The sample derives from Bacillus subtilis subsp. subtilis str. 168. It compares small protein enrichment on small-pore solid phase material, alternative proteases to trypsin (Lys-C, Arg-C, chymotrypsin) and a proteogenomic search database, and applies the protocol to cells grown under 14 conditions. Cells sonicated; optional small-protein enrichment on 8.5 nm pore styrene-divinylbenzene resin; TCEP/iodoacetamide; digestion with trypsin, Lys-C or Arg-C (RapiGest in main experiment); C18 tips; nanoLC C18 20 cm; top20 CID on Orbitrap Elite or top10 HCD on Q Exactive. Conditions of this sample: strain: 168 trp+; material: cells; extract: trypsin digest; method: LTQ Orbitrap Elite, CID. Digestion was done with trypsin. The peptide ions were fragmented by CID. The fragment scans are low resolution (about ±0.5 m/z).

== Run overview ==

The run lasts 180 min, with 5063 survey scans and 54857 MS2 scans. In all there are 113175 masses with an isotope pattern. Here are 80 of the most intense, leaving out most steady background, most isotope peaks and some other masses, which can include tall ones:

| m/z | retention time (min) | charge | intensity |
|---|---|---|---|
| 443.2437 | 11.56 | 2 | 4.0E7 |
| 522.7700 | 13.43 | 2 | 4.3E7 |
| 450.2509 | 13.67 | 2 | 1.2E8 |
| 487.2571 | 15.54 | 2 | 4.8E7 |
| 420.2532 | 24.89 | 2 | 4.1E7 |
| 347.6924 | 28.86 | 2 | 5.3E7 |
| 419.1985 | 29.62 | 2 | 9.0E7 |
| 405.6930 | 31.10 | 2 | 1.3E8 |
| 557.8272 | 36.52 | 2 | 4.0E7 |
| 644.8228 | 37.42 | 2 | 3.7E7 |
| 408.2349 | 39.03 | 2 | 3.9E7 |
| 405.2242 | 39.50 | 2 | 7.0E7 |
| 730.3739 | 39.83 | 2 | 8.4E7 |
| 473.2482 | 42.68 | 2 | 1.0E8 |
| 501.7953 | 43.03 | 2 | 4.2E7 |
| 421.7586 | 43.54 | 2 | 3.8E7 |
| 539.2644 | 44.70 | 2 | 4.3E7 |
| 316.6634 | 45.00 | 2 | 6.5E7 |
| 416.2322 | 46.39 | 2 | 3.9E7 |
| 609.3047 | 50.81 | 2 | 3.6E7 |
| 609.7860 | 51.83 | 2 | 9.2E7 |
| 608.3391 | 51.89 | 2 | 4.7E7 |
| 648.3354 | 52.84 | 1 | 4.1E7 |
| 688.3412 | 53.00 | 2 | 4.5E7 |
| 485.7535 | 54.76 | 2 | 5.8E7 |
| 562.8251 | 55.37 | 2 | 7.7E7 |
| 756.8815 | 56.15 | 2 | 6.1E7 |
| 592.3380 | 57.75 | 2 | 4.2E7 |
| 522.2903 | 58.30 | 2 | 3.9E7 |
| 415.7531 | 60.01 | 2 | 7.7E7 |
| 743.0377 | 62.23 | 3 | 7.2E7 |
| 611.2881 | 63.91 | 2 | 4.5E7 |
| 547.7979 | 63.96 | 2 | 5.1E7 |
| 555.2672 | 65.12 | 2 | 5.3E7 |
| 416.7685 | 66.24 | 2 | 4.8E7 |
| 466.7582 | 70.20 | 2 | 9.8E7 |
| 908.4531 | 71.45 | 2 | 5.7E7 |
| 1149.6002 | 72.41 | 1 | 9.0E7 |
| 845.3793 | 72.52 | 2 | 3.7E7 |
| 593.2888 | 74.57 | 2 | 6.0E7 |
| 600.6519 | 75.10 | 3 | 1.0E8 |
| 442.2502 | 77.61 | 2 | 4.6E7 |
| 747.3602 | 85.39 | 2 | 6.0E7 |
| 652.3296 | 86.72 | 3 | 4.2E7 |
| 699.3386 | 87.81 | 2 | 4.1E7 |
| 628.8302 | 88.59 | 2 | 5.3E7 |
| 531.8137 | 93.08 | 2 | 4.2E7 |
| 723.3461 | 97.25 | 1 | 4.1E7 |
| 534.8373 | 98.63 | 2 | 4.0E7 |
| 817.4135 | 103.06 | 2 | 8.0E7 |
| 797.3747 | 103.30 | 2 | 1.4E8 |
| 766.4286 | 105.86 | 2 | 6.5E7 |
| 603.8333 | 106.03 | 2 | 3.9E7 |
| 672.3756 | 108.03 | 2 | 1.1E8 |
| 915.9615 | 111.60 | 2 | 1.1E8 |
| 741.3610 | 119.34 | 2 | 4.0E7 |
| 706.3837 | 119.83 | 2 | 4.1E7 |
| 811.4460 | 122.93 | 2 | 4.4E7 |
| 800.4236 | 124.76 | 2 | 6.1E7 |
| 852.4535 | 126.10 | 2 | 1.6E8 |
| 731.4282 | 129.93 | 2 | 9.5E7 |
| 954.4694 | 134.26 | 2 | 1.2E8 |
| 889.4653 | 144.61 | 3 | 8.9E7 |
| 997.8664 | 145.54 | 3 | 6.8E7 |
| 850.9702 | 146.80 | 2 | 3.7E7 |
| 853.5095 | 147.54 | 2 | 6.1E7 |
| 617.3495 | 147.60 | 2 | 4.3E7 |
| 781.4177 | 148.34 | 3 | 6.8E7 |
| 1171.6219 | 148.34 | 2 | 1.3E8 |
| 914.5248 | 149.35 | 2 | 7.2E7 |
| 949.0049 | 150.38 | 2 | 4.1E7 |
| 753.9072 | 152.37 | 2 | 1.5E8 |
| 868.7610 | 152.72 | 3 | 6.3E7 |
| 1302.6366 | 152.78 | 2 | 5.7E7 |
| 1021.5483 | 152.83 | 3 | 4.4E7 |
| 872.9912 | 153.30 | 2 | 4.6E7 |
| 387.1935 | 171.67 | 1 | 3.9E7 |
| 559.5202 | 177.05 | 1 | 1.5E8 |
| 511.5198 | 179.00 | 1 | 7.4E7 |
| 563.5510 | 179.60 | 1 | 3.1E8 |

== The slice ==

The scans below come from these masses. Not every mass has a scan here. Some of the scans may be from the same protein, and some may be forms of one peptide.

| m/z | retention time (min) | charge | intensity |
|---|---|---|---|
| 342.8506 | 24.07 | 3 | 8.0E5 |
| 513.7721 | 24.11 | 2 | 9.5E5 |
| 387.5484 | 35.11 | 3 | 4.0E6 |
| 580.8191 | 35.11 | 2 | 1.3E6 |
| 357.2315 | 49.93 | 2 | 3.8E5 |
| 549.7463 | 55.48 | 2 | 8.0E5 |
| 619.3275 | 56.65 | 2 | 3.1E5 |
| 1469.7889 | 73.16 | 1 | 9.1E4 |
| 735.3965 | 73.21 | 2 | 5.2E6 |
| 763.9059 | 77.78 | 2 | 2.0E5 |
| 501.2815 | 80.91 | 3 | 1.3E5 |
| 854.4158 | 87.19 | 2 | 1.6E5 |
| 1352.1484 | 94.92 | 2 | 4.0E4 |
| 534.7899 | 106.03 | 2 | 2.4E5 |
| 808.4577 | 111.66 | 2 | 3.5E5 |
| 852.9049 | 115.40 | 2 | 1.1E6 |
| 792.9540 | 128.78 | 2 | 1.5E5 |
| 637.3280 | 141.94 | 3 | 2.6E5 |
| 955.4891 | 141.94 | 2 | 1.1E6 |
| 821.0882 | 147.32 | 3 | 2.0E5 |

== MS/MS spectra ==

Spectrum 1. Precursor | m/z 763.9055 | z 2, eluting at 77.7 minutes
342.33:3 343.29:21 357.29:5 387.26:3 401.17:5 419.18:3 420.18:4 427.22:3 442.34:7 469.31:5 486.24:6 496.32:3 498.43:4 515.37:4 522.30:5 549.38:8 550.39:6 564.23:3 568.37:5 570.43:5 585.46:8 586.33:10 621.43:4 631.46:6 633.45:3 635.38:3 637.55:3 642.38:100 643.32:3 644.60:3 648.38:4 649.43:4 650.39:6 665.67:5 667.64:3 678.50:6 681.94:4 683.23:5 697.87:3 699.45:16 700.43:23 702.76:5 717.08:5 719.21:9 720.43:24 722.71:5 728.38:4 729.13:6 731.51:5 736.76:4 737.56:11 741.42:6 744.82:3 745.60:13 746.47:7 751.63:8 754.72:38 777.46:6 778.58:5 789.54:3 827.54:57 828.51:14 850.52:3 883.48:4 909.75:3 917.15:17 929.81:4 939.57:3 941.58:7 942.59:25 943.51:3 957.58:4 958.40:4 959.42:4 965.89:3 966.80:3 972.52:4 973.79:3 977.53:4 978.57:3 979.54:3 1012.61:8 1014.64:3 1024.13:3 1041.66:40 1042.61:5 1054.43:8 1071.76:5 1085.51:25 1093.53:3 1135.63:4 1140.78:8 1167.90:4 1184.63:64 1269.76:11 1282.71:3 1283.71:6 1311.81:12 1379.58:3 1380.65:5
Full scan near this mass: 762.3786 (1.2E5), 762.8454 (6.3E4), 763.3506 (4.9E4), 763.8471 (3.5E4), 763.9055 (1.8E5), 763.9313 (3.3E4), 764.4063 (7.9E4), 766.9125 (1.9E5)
ID: [Carbamidomethyl]-TVEQAIEEGAVPVK
How sure: fair
Labelled peaks:
* 343.29 = y3
* 387.26 = b3
* 442.34 = y4
* 496.32 = y5-NH3
* 515.37 = b4
* 568.37 = b5-H2O
* 570.43 = y6
* 586.33 = b5
* 699.45 = b6 or y7
* 754.72 = precursor-H2O++
* 939.57 = b8-H2O
* 941.58 = y9
* 957.58 = b8
* 1012.61 = y10
* 1014.64 = b9
* 1085.51 = b10
* 1184.63 = b11
* 1269.76 = y12

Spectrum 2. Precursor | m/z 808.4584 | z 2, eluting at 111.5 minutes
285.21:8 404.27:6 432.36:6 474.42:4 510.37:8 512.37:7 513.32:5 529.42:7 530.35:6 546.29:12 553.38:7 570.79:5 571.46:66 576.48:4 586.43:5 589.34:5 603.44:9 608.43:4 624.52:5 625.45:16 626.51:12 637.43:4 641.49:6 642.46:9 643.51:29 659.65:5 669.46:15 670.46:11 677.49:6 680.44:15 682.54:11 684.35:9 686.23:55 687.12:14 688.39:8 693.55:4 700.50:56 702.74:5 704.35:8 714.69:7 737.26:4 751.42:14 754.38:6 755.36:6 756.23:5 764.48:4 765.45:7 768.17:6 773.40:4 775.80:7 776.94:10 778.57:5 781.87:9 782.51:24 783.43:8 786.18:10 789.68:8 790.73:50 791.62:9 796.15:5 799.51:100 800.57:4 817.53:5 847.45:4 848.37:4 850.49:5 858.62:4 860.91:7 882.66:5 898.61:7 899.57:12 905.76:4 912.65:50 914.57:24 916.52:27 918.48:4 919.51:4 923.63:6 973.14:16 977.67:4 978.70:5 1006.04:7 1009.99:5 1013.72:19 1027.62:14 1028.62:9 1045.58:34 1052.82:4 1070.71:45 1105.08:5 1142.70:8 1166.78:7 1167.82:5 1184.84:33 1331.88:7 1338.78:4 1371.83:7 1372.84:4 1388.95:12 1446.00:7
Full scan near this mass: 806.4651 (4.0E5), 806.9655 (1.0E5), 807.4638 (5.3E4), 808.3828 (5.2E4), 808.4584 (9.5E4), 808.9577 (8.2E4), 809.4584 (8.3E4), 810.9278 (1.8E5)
ID: [Carbamidomethyl]-LGGFNGTIVEPTILK
How sure: tentative
Labelled peaks:
* 285.21 = b3
* 404.27 = a4
* 432.36 = b4
* 474.42 = y4
* 529.42 = b5-NH3
* 546.29 = b5
* 553.38 = y5-H2O
* 571.46 = y5
* 586.43 = b6-NH3
* 603.44 = b6
* 682.54 = y6-H2O
* 700.50 = y6
* 704.35 = b7
* 782.51 = y7-NH3
* 783.43 = y7-NH3 isotope
* 817.53 = b8
* 898.61 = b9-H2O
* 899.57 = b9-NH3
* 912.65 = y8
* 916.52 = b9
* 1013.72 = y9
* 1027.62 = b10-H2O
* 1045.58 = b10
* 1070.71 = y10
* 1142.70 = b11
* 1166.78 = y11-H2O
* 1184.84 = y11
* 1331.88 = y12
* 1338.78 = b13-H2O
* 1371.83 = y13-NH3
* 1372.84 = y13-NH3 isotope
* 1388.95 = y13
* 1446.00 = y14

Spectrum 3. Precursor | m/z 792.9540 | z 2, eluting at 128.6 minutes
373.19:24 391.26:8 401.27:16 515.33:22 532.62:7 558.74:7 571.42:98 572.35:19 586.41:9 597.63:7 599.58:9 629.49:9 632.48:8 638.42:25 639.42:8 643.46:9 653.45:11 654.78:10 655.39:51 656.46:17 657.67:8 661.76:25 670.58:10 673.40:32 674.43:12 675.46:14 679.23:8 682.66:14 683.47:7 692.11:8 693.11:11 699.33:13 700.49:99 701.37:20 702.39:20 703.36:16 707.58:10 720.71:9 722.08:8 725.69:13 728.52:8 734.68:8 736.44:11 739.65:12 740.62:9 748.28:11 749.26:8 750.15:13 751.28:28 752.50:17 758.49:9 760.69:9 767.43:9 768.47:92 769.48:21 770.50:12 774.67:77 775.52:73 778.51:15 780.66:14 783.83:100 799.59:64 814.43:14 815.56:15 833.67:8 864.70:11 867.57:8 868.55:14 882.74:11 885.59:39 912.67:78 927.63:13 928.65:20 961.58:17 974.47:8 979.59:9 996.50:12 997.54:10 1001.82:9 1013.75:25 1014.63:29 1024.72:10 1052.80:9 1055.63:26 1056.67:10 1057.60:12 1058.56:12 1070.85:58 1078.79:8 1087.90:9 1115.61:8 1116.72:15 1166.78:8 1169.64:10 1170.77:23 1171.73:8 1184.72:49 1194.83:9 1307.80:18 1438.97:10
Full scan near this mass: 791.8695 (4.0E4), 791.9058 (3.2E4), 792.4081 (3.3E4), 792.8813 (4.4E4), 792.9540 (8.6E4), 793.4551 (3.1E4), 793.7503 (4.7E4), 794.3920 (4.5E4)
ID: not identified

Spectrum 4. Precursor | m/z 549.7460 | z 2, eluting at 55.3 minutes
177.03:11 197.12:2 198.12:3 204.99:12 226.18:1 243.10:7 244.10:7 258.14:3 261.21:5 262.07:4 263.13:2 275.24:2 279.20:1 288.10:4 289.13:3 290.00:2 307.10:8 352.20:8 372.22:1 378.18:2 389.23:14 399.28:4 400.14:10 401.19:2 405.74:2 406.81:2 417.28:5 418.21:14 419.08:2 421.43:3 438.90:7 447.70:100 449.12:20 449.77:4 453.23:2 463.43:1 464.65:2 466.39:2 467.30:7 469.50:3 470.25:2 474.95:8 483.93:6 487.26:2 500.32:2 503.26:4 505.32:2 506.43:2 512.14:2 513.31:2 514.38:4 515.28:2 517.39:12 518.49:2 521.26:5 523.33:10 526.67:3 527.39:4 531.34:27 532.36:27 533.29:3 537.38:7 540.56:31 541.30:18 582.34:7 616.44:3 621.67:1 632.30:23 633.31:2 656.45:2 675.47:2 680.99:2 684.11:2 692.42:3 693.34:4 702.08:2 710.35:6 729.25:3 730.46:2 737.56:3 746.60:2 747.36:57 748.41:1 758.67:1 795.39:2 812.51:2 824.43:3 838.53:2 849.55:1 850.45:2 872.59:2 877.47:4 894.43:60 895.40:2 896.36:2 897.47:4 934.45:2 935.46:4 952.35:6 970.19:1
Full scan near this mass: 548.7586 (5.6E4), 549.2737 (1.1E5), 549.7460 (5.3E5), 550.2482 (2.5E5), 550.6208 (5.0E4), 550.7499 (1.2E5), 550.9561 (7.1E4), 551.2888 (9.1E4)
ID: GFFDDQNQK
How sure: firm
Labelled peaks:
* 177.03 = a2
* 204.99 = b2
* 258.14 = y2-NH3
* 275.24 = y2
* 352.20 = b3
* 389.23 = y3
* 447.70 = y7++
* 449.12 = b4-H2O
* 467.30 = b4
* 500.32 = y4-NH3
* 517.39 = y4
* 518.49 = y4 isotope
* 521.26 = y8++
* 540.56 = precursor-H2O++
* 582.34 = b5
* 632.30 = y5
* 633.31 = y5 isotope
* 693.34 = b6-NH3
* 710.35 = b6
* 729.25 = y6-H2O
* 747.36 = y6
* 748.41 = y6 isotope
* 824.43 = b7
* 877.47 = y7-NH3
* 894.43 = y7
* 895.40 = y7 isotope
* 935.46 = b8-NH3
* 952.35 = b8

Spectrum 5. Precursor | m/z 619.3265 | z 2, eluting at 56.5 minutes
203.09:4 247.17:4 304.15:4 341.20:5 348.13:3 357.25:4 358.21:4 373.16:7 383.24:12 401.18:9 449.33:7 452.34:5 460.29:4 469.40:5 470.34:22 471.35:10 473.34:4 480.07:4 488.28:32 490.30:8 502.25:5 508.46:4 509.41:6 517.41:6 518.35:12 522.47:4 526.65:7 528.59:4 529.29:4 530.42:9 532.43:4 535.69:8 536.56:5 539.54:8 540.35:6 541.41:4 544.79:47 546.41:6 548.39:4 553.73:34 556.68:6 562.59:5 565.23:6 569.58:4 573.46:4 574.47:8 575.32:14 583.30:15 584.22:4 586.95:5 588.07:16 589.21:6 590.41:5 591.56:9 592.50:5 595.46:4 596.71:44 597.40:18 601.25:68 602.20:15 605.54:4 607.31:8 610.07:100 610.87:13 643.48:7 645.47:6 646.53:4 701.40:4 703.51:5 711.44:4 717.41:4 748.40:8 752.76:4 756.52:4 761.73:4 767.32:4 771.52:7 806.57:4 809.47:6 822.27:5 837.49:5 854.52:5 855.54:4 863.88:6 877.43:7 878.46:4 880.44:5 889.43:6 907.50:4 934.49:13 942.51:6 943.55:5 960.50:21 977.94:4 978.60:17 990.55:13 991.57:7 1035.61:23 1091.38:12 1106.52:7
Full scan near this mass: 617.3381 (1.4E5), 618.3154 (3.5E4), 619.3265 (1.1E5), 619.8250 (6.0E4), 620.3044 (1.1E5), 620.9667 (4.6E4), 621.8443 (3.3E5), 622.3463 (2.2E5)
ID: none found

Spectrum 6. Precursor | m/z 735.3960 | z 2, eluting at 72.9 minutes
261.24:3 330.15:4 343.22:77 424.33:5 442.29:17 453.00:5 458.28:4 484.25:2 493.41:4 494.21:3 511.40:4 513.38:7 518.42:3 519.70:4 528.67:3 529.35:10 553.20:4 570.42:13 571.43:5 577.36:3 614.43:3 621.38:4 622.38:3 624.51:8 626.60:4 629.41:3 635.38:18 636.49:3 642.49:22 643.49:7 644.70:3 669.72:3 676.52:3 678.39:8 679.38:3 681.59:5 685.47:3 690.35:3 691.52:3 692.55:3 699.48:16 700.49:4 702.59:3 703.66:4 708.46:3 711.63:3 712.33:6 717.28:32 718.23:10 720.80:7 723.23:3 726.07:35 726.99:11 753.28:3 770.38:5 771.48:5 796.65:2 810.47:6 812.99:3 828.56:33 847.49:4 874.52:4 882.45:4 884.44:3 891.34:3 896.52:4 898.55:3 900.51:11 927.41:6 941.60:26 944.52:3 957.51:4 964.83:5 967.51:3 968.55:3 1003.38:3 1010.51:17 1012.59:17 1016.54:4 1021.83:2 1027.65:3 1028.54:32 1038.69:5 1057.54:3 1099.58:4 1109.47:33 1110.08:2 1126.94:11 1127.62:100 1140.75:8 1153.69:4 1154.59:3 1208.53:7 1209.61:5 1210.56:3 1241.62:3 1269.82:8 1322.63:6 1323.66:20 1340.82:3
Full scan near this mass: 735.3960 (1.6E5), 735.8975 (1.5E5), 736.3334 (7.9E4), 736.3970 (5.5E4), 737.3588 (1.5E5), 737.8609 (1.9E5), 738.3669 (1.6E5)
ID: TVEQAIEEGAVPVK
How sure: firm
Labelled peaks:
* 330.15 = b3
* 343.22 = y3
* 424.33 = y4-H2O
* 442.29 = y4
* 458.28 = b4
* 511.40 = b5-H2O
* 513.38 = y5
* 529.35 = b5
* 570.42 = y6
* 571.43 = y6 isotope
* 614.43 = a6
* 635.38 = y12++
* 642.49 = b6
* 643.49 = b6 isotope
* 699.48 = y7
* 700.49 = y7 isotope
* 726.07 = precursor-H2O++
* 771.48 = b7
* 810.47 = y8-H2O
* 828.56 = y8
* 882.45 = b8-H2O
* 900.51 = b8
* 941.60 = y9
* 957.51 = b9
* 1010.51 = b10-H2O
* 1012.59 = y10
* 1028.54 = b10
* 1127.62 = b11
* 1140.75 = y11
* 1269.82 = y12
* 1323.66 = b13

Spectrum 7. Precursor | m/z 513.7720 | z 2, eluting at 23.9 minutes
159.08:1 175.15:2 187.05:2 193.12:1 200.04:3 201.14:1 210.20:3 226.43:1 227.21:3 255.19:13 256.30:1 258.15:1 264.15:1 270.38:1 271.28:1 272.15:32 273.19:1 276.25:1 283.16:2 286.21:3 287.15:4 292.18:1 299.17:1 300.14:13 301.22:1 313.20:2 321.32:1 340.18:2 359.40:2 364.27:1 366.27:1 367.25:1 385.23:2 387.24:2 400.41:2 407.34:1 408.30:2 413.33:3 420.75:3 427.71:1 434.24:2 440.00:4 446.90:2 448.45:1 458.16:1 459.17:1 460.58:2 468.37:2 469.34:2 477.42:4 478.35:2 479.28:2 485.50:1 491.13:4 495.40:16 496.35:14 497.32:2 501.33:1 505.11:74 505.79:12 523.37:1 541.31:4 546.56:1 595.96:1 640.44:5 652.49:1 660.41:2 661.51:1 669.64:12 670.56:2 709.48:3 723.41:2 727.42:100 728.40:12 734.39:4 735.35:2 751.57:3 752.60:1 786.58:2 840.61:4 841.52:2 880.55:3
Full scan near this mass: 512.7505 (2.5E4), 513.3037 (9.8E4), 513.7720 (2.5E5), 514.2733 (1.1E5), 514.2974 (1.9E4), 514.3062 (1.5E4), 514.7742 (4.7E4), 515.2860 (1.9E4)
ID: WISVQHEK
How sure: firm
Labelled peaks:
* 272.15 = a2
* 300.14 = b2
* 413.33 = y3
* 468.37 = b4-H2O
* 505.11 = precursor-H2O++
* 541.31 = y4
* 640.44 = y5
* 709.48 = y6-H2O
* 727.42 = y6
* 728.40 = y6 isotope
* 734.39 = b6-NH3
* 735.35 = b6-NH3 isotope
* 751.57 = b6
* 752.60 = b6 isotope
* 840.61 = y7
* 841.52 = y7 isotope
* 880.55 = b7

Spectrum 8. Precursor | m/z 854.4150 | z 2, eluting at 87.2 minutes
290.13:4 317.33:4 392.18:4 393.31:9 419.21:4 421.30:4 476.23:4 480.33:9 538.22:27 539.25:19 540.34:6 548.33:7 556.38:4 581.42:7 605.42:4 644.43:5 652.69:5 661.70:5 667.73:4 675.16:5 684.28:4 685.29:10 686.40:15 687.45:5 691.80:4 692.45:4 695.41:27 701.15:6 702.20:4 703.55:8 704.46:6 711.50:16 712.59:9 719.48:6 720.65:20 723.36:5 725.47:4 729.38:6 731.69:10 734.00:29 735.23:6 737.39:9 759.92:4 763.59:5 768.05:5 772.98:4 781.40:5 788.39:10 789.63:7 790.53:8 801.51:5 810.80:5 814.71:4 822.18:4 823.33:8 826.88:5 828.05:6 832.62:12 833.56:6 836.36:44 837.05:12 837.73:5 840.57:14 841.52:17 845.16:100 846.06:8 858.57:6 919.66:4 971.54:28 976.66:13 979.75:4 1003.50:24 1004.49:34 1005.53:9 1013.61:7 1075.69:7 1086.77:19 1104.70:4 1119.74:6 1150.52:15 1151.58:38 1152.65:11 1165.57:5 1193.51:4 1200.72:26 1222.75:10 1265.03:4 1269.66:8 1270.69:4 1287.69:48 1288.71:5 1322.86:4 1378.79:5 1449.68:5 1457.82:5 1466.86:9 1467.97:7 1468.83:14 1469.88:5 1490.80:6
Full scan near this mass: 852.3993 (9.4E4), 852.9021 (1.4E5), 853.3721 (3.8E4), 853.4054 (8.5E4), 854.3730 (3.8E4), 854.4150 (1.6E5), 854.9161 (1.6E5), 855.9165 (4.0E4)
ID: YSGLSNDLYNTYVAK
How sure: firm
Labelled peaks:
* 290.13 = b3-H2O
* 317.33 = y3
* 393.31 = a4
* 421.30 = b4
* 480.33 = y4
* 581.42 = y5
* 605.42 = b6-NH3
* 644.43 = y11++
* 695.41 = y6
* 720.65 = y13-H2O++
* 729.38 = y13++
* 737.39 = b7
* 772.98 = y14++
* 840.57 = y7-H2O
* 841.52 = y7-NH3
* 845.16 = precursor-H2O++
* 858.57 = y7
* 971.54 = y8
* 1013.61 = b9
* 1086.77 = y9
* 1200.72 = y10
* 1269.66 = y11-H2O
* 1287.69 = y11
* 1288.71 = y11 isotope
* 1457.82 = y13
* 1490.80 = b13

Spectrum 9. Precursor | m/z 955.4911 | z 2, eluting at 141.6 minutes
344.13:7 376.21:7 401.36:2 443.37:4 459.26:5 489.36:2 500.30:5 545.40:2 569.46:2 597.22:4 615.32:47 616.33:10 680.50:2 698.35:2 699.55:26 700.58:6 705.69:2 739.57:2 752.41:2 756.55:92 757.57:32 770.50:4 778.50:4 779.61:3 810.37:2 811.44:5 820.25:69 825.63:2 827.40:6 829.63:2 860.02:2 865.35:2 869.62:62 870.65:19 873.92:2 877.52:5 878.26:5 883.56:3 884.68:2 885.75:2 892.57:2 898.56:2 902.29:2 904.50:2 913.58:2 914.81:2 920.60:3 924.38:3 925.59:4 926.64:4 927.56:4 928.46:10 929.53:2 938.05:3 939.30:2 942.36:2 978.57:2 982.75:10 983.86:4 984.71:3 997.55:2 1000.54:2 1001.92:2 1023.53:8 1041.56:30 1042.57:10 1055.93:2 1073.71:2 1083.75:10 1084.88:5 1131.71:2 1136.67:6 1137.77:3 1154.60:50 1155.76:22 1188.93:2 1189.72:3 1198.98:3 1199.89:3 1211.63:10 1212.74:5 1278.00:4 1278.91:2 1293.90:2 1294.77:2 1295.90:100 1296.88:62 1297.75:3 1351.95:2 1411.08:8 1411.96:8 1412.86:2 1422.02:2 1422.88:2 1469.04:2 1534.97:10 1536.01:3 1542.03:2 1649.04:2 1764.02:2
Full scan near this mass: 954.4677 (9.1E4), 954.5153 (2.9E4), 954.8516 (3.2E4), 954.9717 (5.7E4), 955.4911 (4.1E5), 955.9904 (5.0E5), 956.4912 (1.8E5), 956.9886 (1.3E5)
ID: VGDPMDPDTIIGPLINSR
How sure: firm
Labelled peaks:
* 376.21 = y3
* 489.36 = y4
* 500.30 = b5
* 615.32 = b6
* 616.33 = b6 isotope
* 699.55 = y6
* 700.58 = y6 isotope
* 739.57 = y7-NH3
* 756.55 = y7
* 757.57 = y7 isotope
* 810.37 = b8-NH3
* 820.25 = y15++
* 827.40 = b8
* 869.62 = y8
* 870.65 = y8 isotope
* 877.52 = y16++
* 928.46 = b9
* 929.53 = b9 isotope
* 982.75 = y9
* 983.86 = y9 isotope
* 1023.53 = b10-H2O
* 1041.56 = b10
* 1042.57 = b10 isotope
* 1083.75 = y10
* 1084.88 = y10 isotope
* 1136.67 = b11-H2O
* 1137.77 = b11-H2O isotope
* 1154.60 = b11
* 1155.76 = b11 isotope
* 1211.63 = b12
* 1212.74 = b12 isotope
* 1295.90 = y12
* 1296.88 = y12 isotope
* 1534.97 = b15
* 1536.01 = b15 isotope
* 1542.03 = y14

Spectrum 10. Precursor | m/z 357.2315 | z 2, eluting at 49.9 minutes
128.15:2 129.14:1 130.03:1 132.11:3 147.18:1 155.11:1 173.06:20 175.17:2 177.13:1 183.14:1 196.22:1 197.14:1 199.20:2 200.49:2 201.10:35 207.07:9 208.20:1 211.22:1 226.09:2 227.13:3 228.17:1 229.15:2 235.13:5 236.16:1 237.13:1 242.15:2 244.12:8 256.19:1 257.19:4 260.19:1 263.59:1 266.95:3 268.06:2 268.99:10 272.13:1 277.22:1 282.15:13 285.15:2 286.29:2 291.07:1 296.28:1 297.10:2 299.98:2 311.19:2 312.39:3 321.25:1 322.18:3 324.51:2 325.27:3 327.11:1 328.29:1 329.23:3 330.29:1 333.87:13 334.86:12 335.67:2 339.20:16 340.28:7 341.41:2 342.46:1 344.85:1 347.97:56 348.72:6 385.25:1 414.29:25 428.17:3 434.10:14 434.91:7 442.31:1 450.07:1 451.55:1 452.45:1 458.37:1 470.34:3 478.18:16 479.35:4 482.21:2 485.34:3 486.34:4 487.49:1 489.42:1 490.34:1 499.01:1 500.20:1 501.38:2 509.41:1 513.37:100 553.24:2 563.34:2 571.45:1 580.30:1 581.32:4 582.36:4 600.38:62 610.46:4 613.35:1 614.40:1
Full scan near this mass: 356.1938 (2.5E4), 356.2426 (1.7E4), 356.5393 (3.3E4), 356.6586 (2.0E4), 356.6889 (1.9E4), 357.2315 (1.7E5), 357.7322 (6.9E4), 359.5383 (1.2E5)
ID: ISVGLPK
How sure: fair
Labelled peaks:
* 173.06 = a2
* 201.10 = b2
* 227.13 = y2-NH3
* 244.12 = y2
* 257.19 = y5++
* 282.15 = b3-H2O
* 329.23 = a4
* 339.20 = b4-H2O or y3-H2O
* 347.97 = precursor-H2O++
* 414.29 = y4
* 470.34 = b5
* 513.37 = y5
* 582.36 = y6-H2O
* 600.38 = y6

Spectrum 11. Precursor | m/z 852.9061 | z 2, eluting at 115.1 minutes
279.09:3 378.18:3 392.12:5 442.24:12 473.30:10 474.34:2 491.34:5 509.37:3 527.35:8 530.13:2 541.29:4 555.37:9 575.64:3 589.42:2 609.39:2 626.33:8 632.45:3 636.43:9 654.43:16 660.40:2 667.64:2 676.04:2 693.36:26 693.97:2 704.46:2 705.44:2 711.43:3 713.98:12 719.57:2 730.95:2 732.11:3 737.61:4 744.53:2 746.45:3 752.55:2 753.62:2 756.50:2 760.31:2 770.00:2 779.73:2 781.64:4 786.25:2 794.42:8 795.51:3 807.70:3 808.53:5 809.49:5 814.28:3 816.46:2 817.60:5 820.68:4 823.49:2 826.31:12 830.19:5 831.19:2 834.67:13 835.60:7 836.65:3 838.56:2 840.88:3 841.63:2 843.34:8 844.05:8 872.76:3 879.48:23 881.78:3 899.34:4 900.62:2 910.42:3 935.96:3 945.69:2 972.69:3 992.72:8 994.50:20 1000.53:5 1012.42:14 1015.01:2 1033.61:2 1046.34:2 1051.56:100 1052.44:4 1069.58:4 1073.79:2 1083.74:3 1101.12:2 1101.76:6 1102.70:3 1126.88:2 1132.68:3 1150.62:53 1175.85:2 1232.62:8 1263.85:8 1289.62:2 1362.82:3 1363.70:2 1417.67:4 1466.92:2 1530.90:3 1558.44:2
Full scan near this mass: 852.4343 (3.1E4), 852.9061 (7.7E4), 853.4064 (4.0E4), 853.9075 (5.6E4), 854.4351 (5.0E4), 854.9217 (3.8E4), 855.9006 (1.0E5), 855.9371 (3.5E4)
ID: YDYIVGDWGYGQLR
How sure: firm
Labelled peaks:
* 279.09 = b2
* 442.24 = b3
* 473.30 = y4
* 474.34 = y4 isotope
* 527.35 = a4
* 555.37 = b4
* 626.33 = a5
* 636.43 = y5
* 654.43 = b5
* 693.36 = b6-H2O or y6
* 711.43 = b6
* 713.98 = y12++
* 826.31 = b7
* 879.48 = y7
* 994.50 = y8
* 1012.42 = b8
* 1033.61 = y9-H2O
* 1051.56 = y9
* 1052.44 = y9 isotope
* 1069.58 = b9
* 1132.68 = y10-H2O
* 1150.62 = y10
* 1232.62 = b10
* 1289.62 = b11
* 1417.67 = b12
* 1530.90 = b13

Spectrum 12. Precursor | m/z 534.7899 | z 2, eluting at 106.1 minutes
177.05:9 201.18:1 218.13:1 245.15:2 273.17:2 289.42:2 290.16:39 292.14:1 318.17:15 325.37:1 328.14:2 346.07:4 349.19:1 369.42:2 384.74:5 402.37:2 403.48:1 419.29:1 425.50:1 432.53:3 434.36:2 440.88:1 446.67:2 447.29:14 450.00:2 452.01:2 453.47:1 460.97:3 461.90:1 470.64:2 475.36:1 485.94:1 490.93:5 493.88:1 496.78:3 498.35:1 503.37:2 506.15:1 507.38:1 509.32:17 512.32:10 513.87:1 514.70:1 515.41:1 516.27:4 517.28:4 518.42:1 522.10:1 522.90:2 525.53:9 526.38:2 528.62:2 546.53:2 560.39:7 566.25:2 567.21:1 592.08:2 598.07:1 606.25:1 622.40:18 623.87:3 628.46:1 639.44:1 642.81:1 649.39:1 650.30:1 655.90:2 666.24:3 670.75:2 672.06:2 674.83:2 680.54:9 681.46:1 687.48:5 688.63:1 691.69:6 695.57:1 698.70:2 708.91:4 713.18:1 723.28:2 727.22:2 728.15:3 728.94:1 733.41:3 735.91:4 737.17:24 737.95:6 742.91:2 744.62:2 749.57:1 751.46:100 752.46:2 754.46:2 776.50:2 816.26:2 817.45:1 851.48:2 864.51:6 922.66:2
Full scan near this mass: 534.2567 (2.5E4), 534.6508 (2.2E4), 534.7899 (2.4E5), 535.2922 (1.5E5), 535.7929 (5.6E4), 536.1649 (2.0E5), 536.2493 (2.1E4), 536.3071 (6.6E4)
ID: [Carbamidomethyl]-FLELYQAK
How sure: good
Labelled peaks:
* 177.05 = a1
* 290.16 = a2
* 318.17 = b2
* 447.29 = b3
* 509.32 = y4
* 525.53 = precursor-H2O++
* 560.39 = b4
* 622.40 = y5
* 733.41 = y6-H2O
* 751.46 = y6
* 752.46 = y6 isotope
* 851.48 = b6
* 864.51 = y7

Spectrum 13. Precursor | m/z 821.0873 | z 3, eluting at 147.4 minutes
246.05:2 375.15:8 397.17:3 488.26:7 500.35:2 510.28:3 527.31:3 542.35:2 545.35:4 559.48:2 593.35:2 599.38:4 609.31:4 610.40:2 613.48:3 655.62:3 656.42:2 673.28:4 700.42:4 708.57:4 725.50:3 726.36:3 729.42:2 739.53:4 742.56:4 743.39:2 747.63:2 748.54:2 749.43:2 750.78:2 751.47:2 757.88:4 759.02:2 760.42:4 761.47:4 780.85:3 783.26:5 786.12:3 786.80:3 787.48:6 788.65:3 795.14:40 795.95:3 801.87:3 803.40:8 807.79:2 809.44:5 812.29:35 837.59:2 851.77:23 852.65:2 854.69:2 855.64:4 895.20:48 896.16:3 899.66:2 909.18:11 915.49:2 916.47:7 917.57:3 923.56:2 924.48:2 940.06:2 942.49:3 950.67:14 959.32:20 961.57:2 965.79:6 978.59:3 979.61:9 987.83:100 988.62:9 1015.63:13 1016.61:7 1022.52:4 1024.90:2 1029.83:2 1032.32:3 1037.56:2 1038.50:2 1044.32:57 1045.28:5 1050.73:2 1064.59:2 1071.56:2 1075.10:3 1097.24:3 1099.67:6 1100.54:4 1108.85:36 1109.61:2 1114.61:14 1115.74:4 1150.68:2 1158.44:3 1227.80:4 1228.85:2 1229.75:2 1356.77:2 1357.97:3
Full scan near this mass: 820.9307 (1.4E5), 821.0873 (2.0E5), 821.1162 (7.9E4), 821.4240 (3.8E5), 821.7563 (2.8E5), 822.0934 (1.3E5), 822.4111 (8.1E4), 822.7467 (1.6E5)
ID: NMELGQSIPIIDQVFYITSHR
How sure: firm
Labelled peaks:
* 246.05 = b2
* 375.15 = b3
* 488.26 = b4
* 500.35 = y4
* 527.31 = b5-H2O
* 545.35 = b5
* 613.48 = y5
* 673.28 = b6
* 760.42 = b7
* 795.14 = y13++
* 851.77 = y14++
* 895.20 = y15++
* 959.32 = y16++
* 987.83 = y17++
* 1022.52 = y8
* 1044.32 = y18++
* 1108.85 = y19++

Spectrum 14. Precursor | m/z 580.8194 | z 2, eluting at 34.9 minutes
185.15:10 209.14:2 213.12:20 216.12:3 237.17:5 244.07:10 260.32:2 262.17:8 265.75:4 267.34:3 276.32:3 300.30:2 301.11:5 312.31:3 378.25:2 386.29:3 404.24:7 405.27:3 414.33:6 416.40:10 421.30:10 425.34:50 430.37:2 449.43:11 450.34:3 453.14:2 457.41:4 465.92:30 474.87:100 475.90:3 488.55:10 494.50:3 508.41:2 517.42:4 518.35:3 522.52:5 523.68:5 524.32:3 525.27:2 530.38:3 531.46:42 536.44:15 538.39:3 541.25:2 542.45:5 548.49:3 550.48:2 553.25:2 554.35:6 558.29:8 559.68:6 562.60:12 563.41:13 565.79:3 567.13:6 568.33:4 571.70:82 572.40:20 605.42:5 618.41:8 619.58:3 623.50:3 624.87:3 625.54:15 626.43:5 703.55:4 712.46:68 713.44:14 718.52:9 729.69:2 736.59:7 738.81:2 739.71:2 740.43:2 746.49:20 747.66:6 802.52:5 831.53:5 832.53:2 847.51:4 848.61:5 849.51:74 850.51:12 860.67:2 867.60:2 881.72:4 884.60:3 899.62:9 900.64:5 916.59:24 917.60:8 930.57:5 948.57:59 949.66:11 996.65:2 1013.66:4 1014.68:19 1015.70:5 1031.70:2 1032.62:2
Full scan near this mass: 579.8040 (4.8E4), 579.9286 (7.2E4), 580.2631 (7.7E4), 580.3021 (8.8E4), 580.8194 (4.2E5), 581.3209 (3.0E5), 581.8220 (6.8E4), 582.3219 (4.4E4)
ID: VLVHSSIYDK
How sure: firm
Labelled peaks:
* 185.15 = a2
* 262.17 = y2
* 312.31 = b3
* 416.40 = y7-H2O++
* 425.34 = y3
* 449.43 = b4
* 450.34 = b4 isotope
* 465.92 = y8-H2O++
* 474.87 = y8++
* 531.46 = y9++
* 536.44 = b5
* 538.39 = y4
* 571.70 = precursor-H2O++
* 605.42 = b6-H2O
* 623.50 = b6
* 625.54 = y5
* 626.43 = y5 isotope
* 712.46 = y6
* 713.44 = y6 isotope
* 718.52 = b7-H2O
* 736.59 = b7
* 831.53 = y7-H2O
* 849.51 = y7
* 850.51 = y7 isotope
* 899.62 = b8
* 900.64 = b8 isotope
* 930.57 = y8-H2O
* 948.57 = y8
* 949.66 = y8 isotope
* 996.65 = b9-H2O
* 1014.68 = b9
* 1015.70 = b9 isotope

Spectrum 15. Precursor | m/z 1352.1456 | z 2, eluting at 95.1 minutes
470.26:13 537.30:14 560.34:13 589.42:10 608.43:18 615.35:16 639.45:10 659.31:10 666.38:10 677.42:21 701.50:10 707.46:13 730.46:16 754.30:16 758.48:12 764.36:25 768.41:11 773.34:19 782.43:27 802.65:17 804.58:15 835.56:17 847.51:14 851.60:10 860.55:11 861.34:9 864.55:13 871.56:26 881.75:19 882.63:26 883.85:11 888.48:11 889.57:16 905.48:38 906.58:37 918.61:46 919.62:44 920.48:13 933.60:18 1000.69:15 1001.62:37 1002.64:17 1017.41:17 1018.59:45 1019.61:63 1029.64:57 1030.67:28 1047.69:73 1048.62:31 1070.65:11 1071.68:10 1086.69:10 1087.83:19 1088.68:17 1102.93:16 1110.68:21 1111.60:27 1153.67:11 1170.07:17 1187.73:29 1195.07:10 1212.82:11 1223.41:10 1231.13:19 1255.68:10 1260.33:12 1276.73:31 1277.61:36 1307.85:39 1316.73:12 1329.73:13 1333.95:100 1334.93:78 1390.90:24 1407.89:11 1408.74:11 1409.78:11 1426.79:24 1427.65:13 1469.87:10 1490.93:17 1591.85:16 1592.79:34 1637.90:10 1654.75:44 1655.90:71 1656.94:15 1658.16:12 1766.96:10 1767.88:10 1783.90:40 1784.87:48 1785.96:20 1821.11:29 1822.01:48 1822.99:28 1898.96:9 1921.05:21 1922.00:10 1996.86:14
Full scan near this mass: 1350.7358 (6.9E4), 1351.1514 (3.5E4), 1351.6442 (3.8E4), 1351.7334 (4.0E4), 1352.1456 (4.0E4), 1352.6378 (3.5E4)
ID: IETGMIHVN[Deamidated]DTTINDEPNVAFGGEK picked at isotope +1
How sure: tentative
Could also be: IETGMIHVNDTTINDEPN[Deamidated]VAFGGEK picked at isotope +1 (speculative); IETGMIHVNDTTINDEPNVAFGGEK picked at isotope +2 (speculative); IETGMIHVNDTTIN[Deamidated]DEPNVAFGGEK picked at isotope +1 (speculative)
Labelled peaks (first sequence):
* 537.30 = y5
* 608.43 = y6
* 707.46 = y7
* 782.43 = b7
* 918.61 = y9
* 1029.64 = y19++ or y10-H2O
* 1047.69 = y10
* 1048.62 = y10 isotope
* 1111.60 = b10
* 1212.82 = b11
* 1276.73 = y12
* 1409.78 = b13-NH3
* 1426.79 = b13
* 1427.65 = b13 isotope
* 1490.93 = y14
* 1591.85 = y15
* 1637.90 = b15-H2O
* 1655.90 = b15
* 1656.94 = b15 isotope
* 1766.96 = b16-H2O
* 1784.87 = b16
* 1785.96 = b16 isotope
* 1822.01 = y17
* 1822.99 = y17 isotope
* 1921.05 = y18
* 1922.00 = y18 isotope

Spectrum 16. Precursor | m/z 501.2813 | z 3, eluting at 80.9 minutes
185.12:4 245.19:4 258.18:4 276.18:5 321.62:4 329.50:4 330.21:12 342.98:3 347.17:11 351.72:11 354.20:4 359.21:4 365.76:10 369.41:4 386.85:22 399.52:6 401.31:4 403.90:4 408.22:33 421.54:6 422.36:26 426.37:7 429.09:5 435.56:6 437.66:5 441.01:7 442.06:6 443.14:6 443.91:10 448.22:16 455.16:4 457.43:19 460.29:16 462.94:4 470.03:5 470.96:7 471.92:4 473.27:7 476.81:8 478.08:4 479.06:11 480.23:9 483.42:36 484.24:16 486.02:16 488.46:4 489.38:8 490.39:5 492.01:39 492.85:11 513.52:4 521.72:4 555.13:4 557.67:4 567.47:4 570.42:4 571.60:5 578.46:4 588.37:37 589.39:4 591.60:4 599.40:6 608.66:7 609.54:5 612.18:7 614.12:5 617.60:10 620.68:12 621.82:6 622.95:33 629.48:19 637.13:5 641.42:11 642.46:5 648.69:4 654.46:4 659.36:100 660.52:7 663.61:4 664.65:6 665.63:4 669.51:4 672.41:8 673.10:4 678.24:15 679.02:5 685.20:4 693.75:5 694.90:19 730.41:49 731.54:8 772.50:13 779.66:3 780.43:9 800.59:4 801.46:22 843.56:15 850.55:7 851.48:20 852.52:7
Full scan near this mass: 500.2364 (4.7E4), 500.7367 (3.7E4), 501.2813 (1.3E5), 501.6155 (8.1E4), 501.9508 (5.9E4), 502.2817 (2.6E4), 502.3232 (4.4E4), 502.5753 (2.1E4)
ID: IMKDELIAQLAEK
How sure: firm
Labelled peaks:
* 245.19 = b2
* 258.18 = y2-H2O
* 276.18 = y2
* 330.21 = y6++ or y3-NH3
* 347.17 = y3
* 365.76 = b6++
* 386.85 = y7++
* 422.36 = b7++
* 460.29 = y4
* 588.37 = y5
* 589.39 = y5 isotope
* 629.48 = y11++
* 641.42 = y6-H2O
* 642.46 = y6-H2O isotope
* 659.36 = y6
* 660.52 = y6 isotope
* 678.24 = b12++
* 694.90 = y12++
* 730.41 = b6
* 731.54 = b6 isotope
* 772.50 = y7
* 843.56 = b7

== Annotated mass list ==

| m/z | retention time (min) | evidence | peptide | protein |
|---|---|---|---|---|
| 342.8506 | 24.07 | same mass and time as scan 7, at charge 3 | WISVQHEK | yfmT |
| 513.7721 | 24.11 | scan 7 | WISVQHEK | yfmT |
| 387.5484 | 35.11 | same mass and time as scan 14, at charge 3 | VLVHSSIYDK | yfmT |
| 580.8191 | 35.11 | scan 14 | VLVHSSIYDK | yfmT |
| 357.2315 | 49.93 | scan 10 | ISVGLPK (uncertain) | sigD, if the peptide is right |
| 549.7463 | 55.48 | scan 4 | GFFDDQNQK | yutD |
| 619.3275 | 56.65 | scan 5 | unlabelled | - |
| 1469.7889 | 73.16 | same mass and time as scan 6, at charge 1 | TVEQAIEEGAVPVK | yfmT |
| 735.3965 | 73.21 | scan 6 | TVEQAIEEGAVPVK | yfmT |
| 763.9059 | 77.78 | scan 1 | [Carbamidomethyl]-TVEQAIEEGAVPVK (uncertain) | yfmT, if the peptide is right |
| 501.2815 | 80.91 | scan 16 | IMKDELIAQLAEK | sigD |
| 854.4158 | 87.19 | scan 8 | YSGLSNDLYNTYVAK | ggaB |
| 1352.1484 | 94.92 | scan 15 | IETGMIHVN[Deamidated]DTTINDEPNVAFGGEK picked at isotope +1 (uncertain) | yfmT |
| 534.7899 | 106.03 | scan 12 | [Carbamidomethyl]-FLELYQAK | yfmT |
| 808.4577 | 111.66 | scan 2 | [Carbamidomethyl]-LGGFNGTIVEPTILK (uncertain) | yfmT, if the peptide is right |
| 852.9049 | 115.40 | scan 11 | YDYIVGDWGYGQLR | yutD |
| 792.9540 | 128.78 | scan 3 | unlabelled | - |
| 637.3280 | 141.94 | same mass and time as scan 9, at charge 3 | VGDPMDPDTIIGPLINSR | yfmT |
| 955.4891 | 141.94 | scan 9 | VGDPMDPDTIIGPLINSR | yfmT |
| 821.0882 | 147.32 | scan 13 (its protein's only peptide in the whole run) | NMELGQSIPIIDQVFYITSHR | lspA (rests on one peptide) |

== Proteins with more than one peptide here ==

- Scans 4 and 11: 2 peptides of Putative antitoxin YutD (yutD, O32127). These scans cover residues 35-48 and 51-59 of its 91 residues.
- Scans 6, 7, 9, 12, 14 and 15: 6 peptides of Benzaldehyde dehydrogenase YfmT (yfmT, O06478). These scans cover residues 293-310, 316-333, 341-354, 428-452 and 473-480 of its 485 residues. Scans 1 and 2 may belong here too.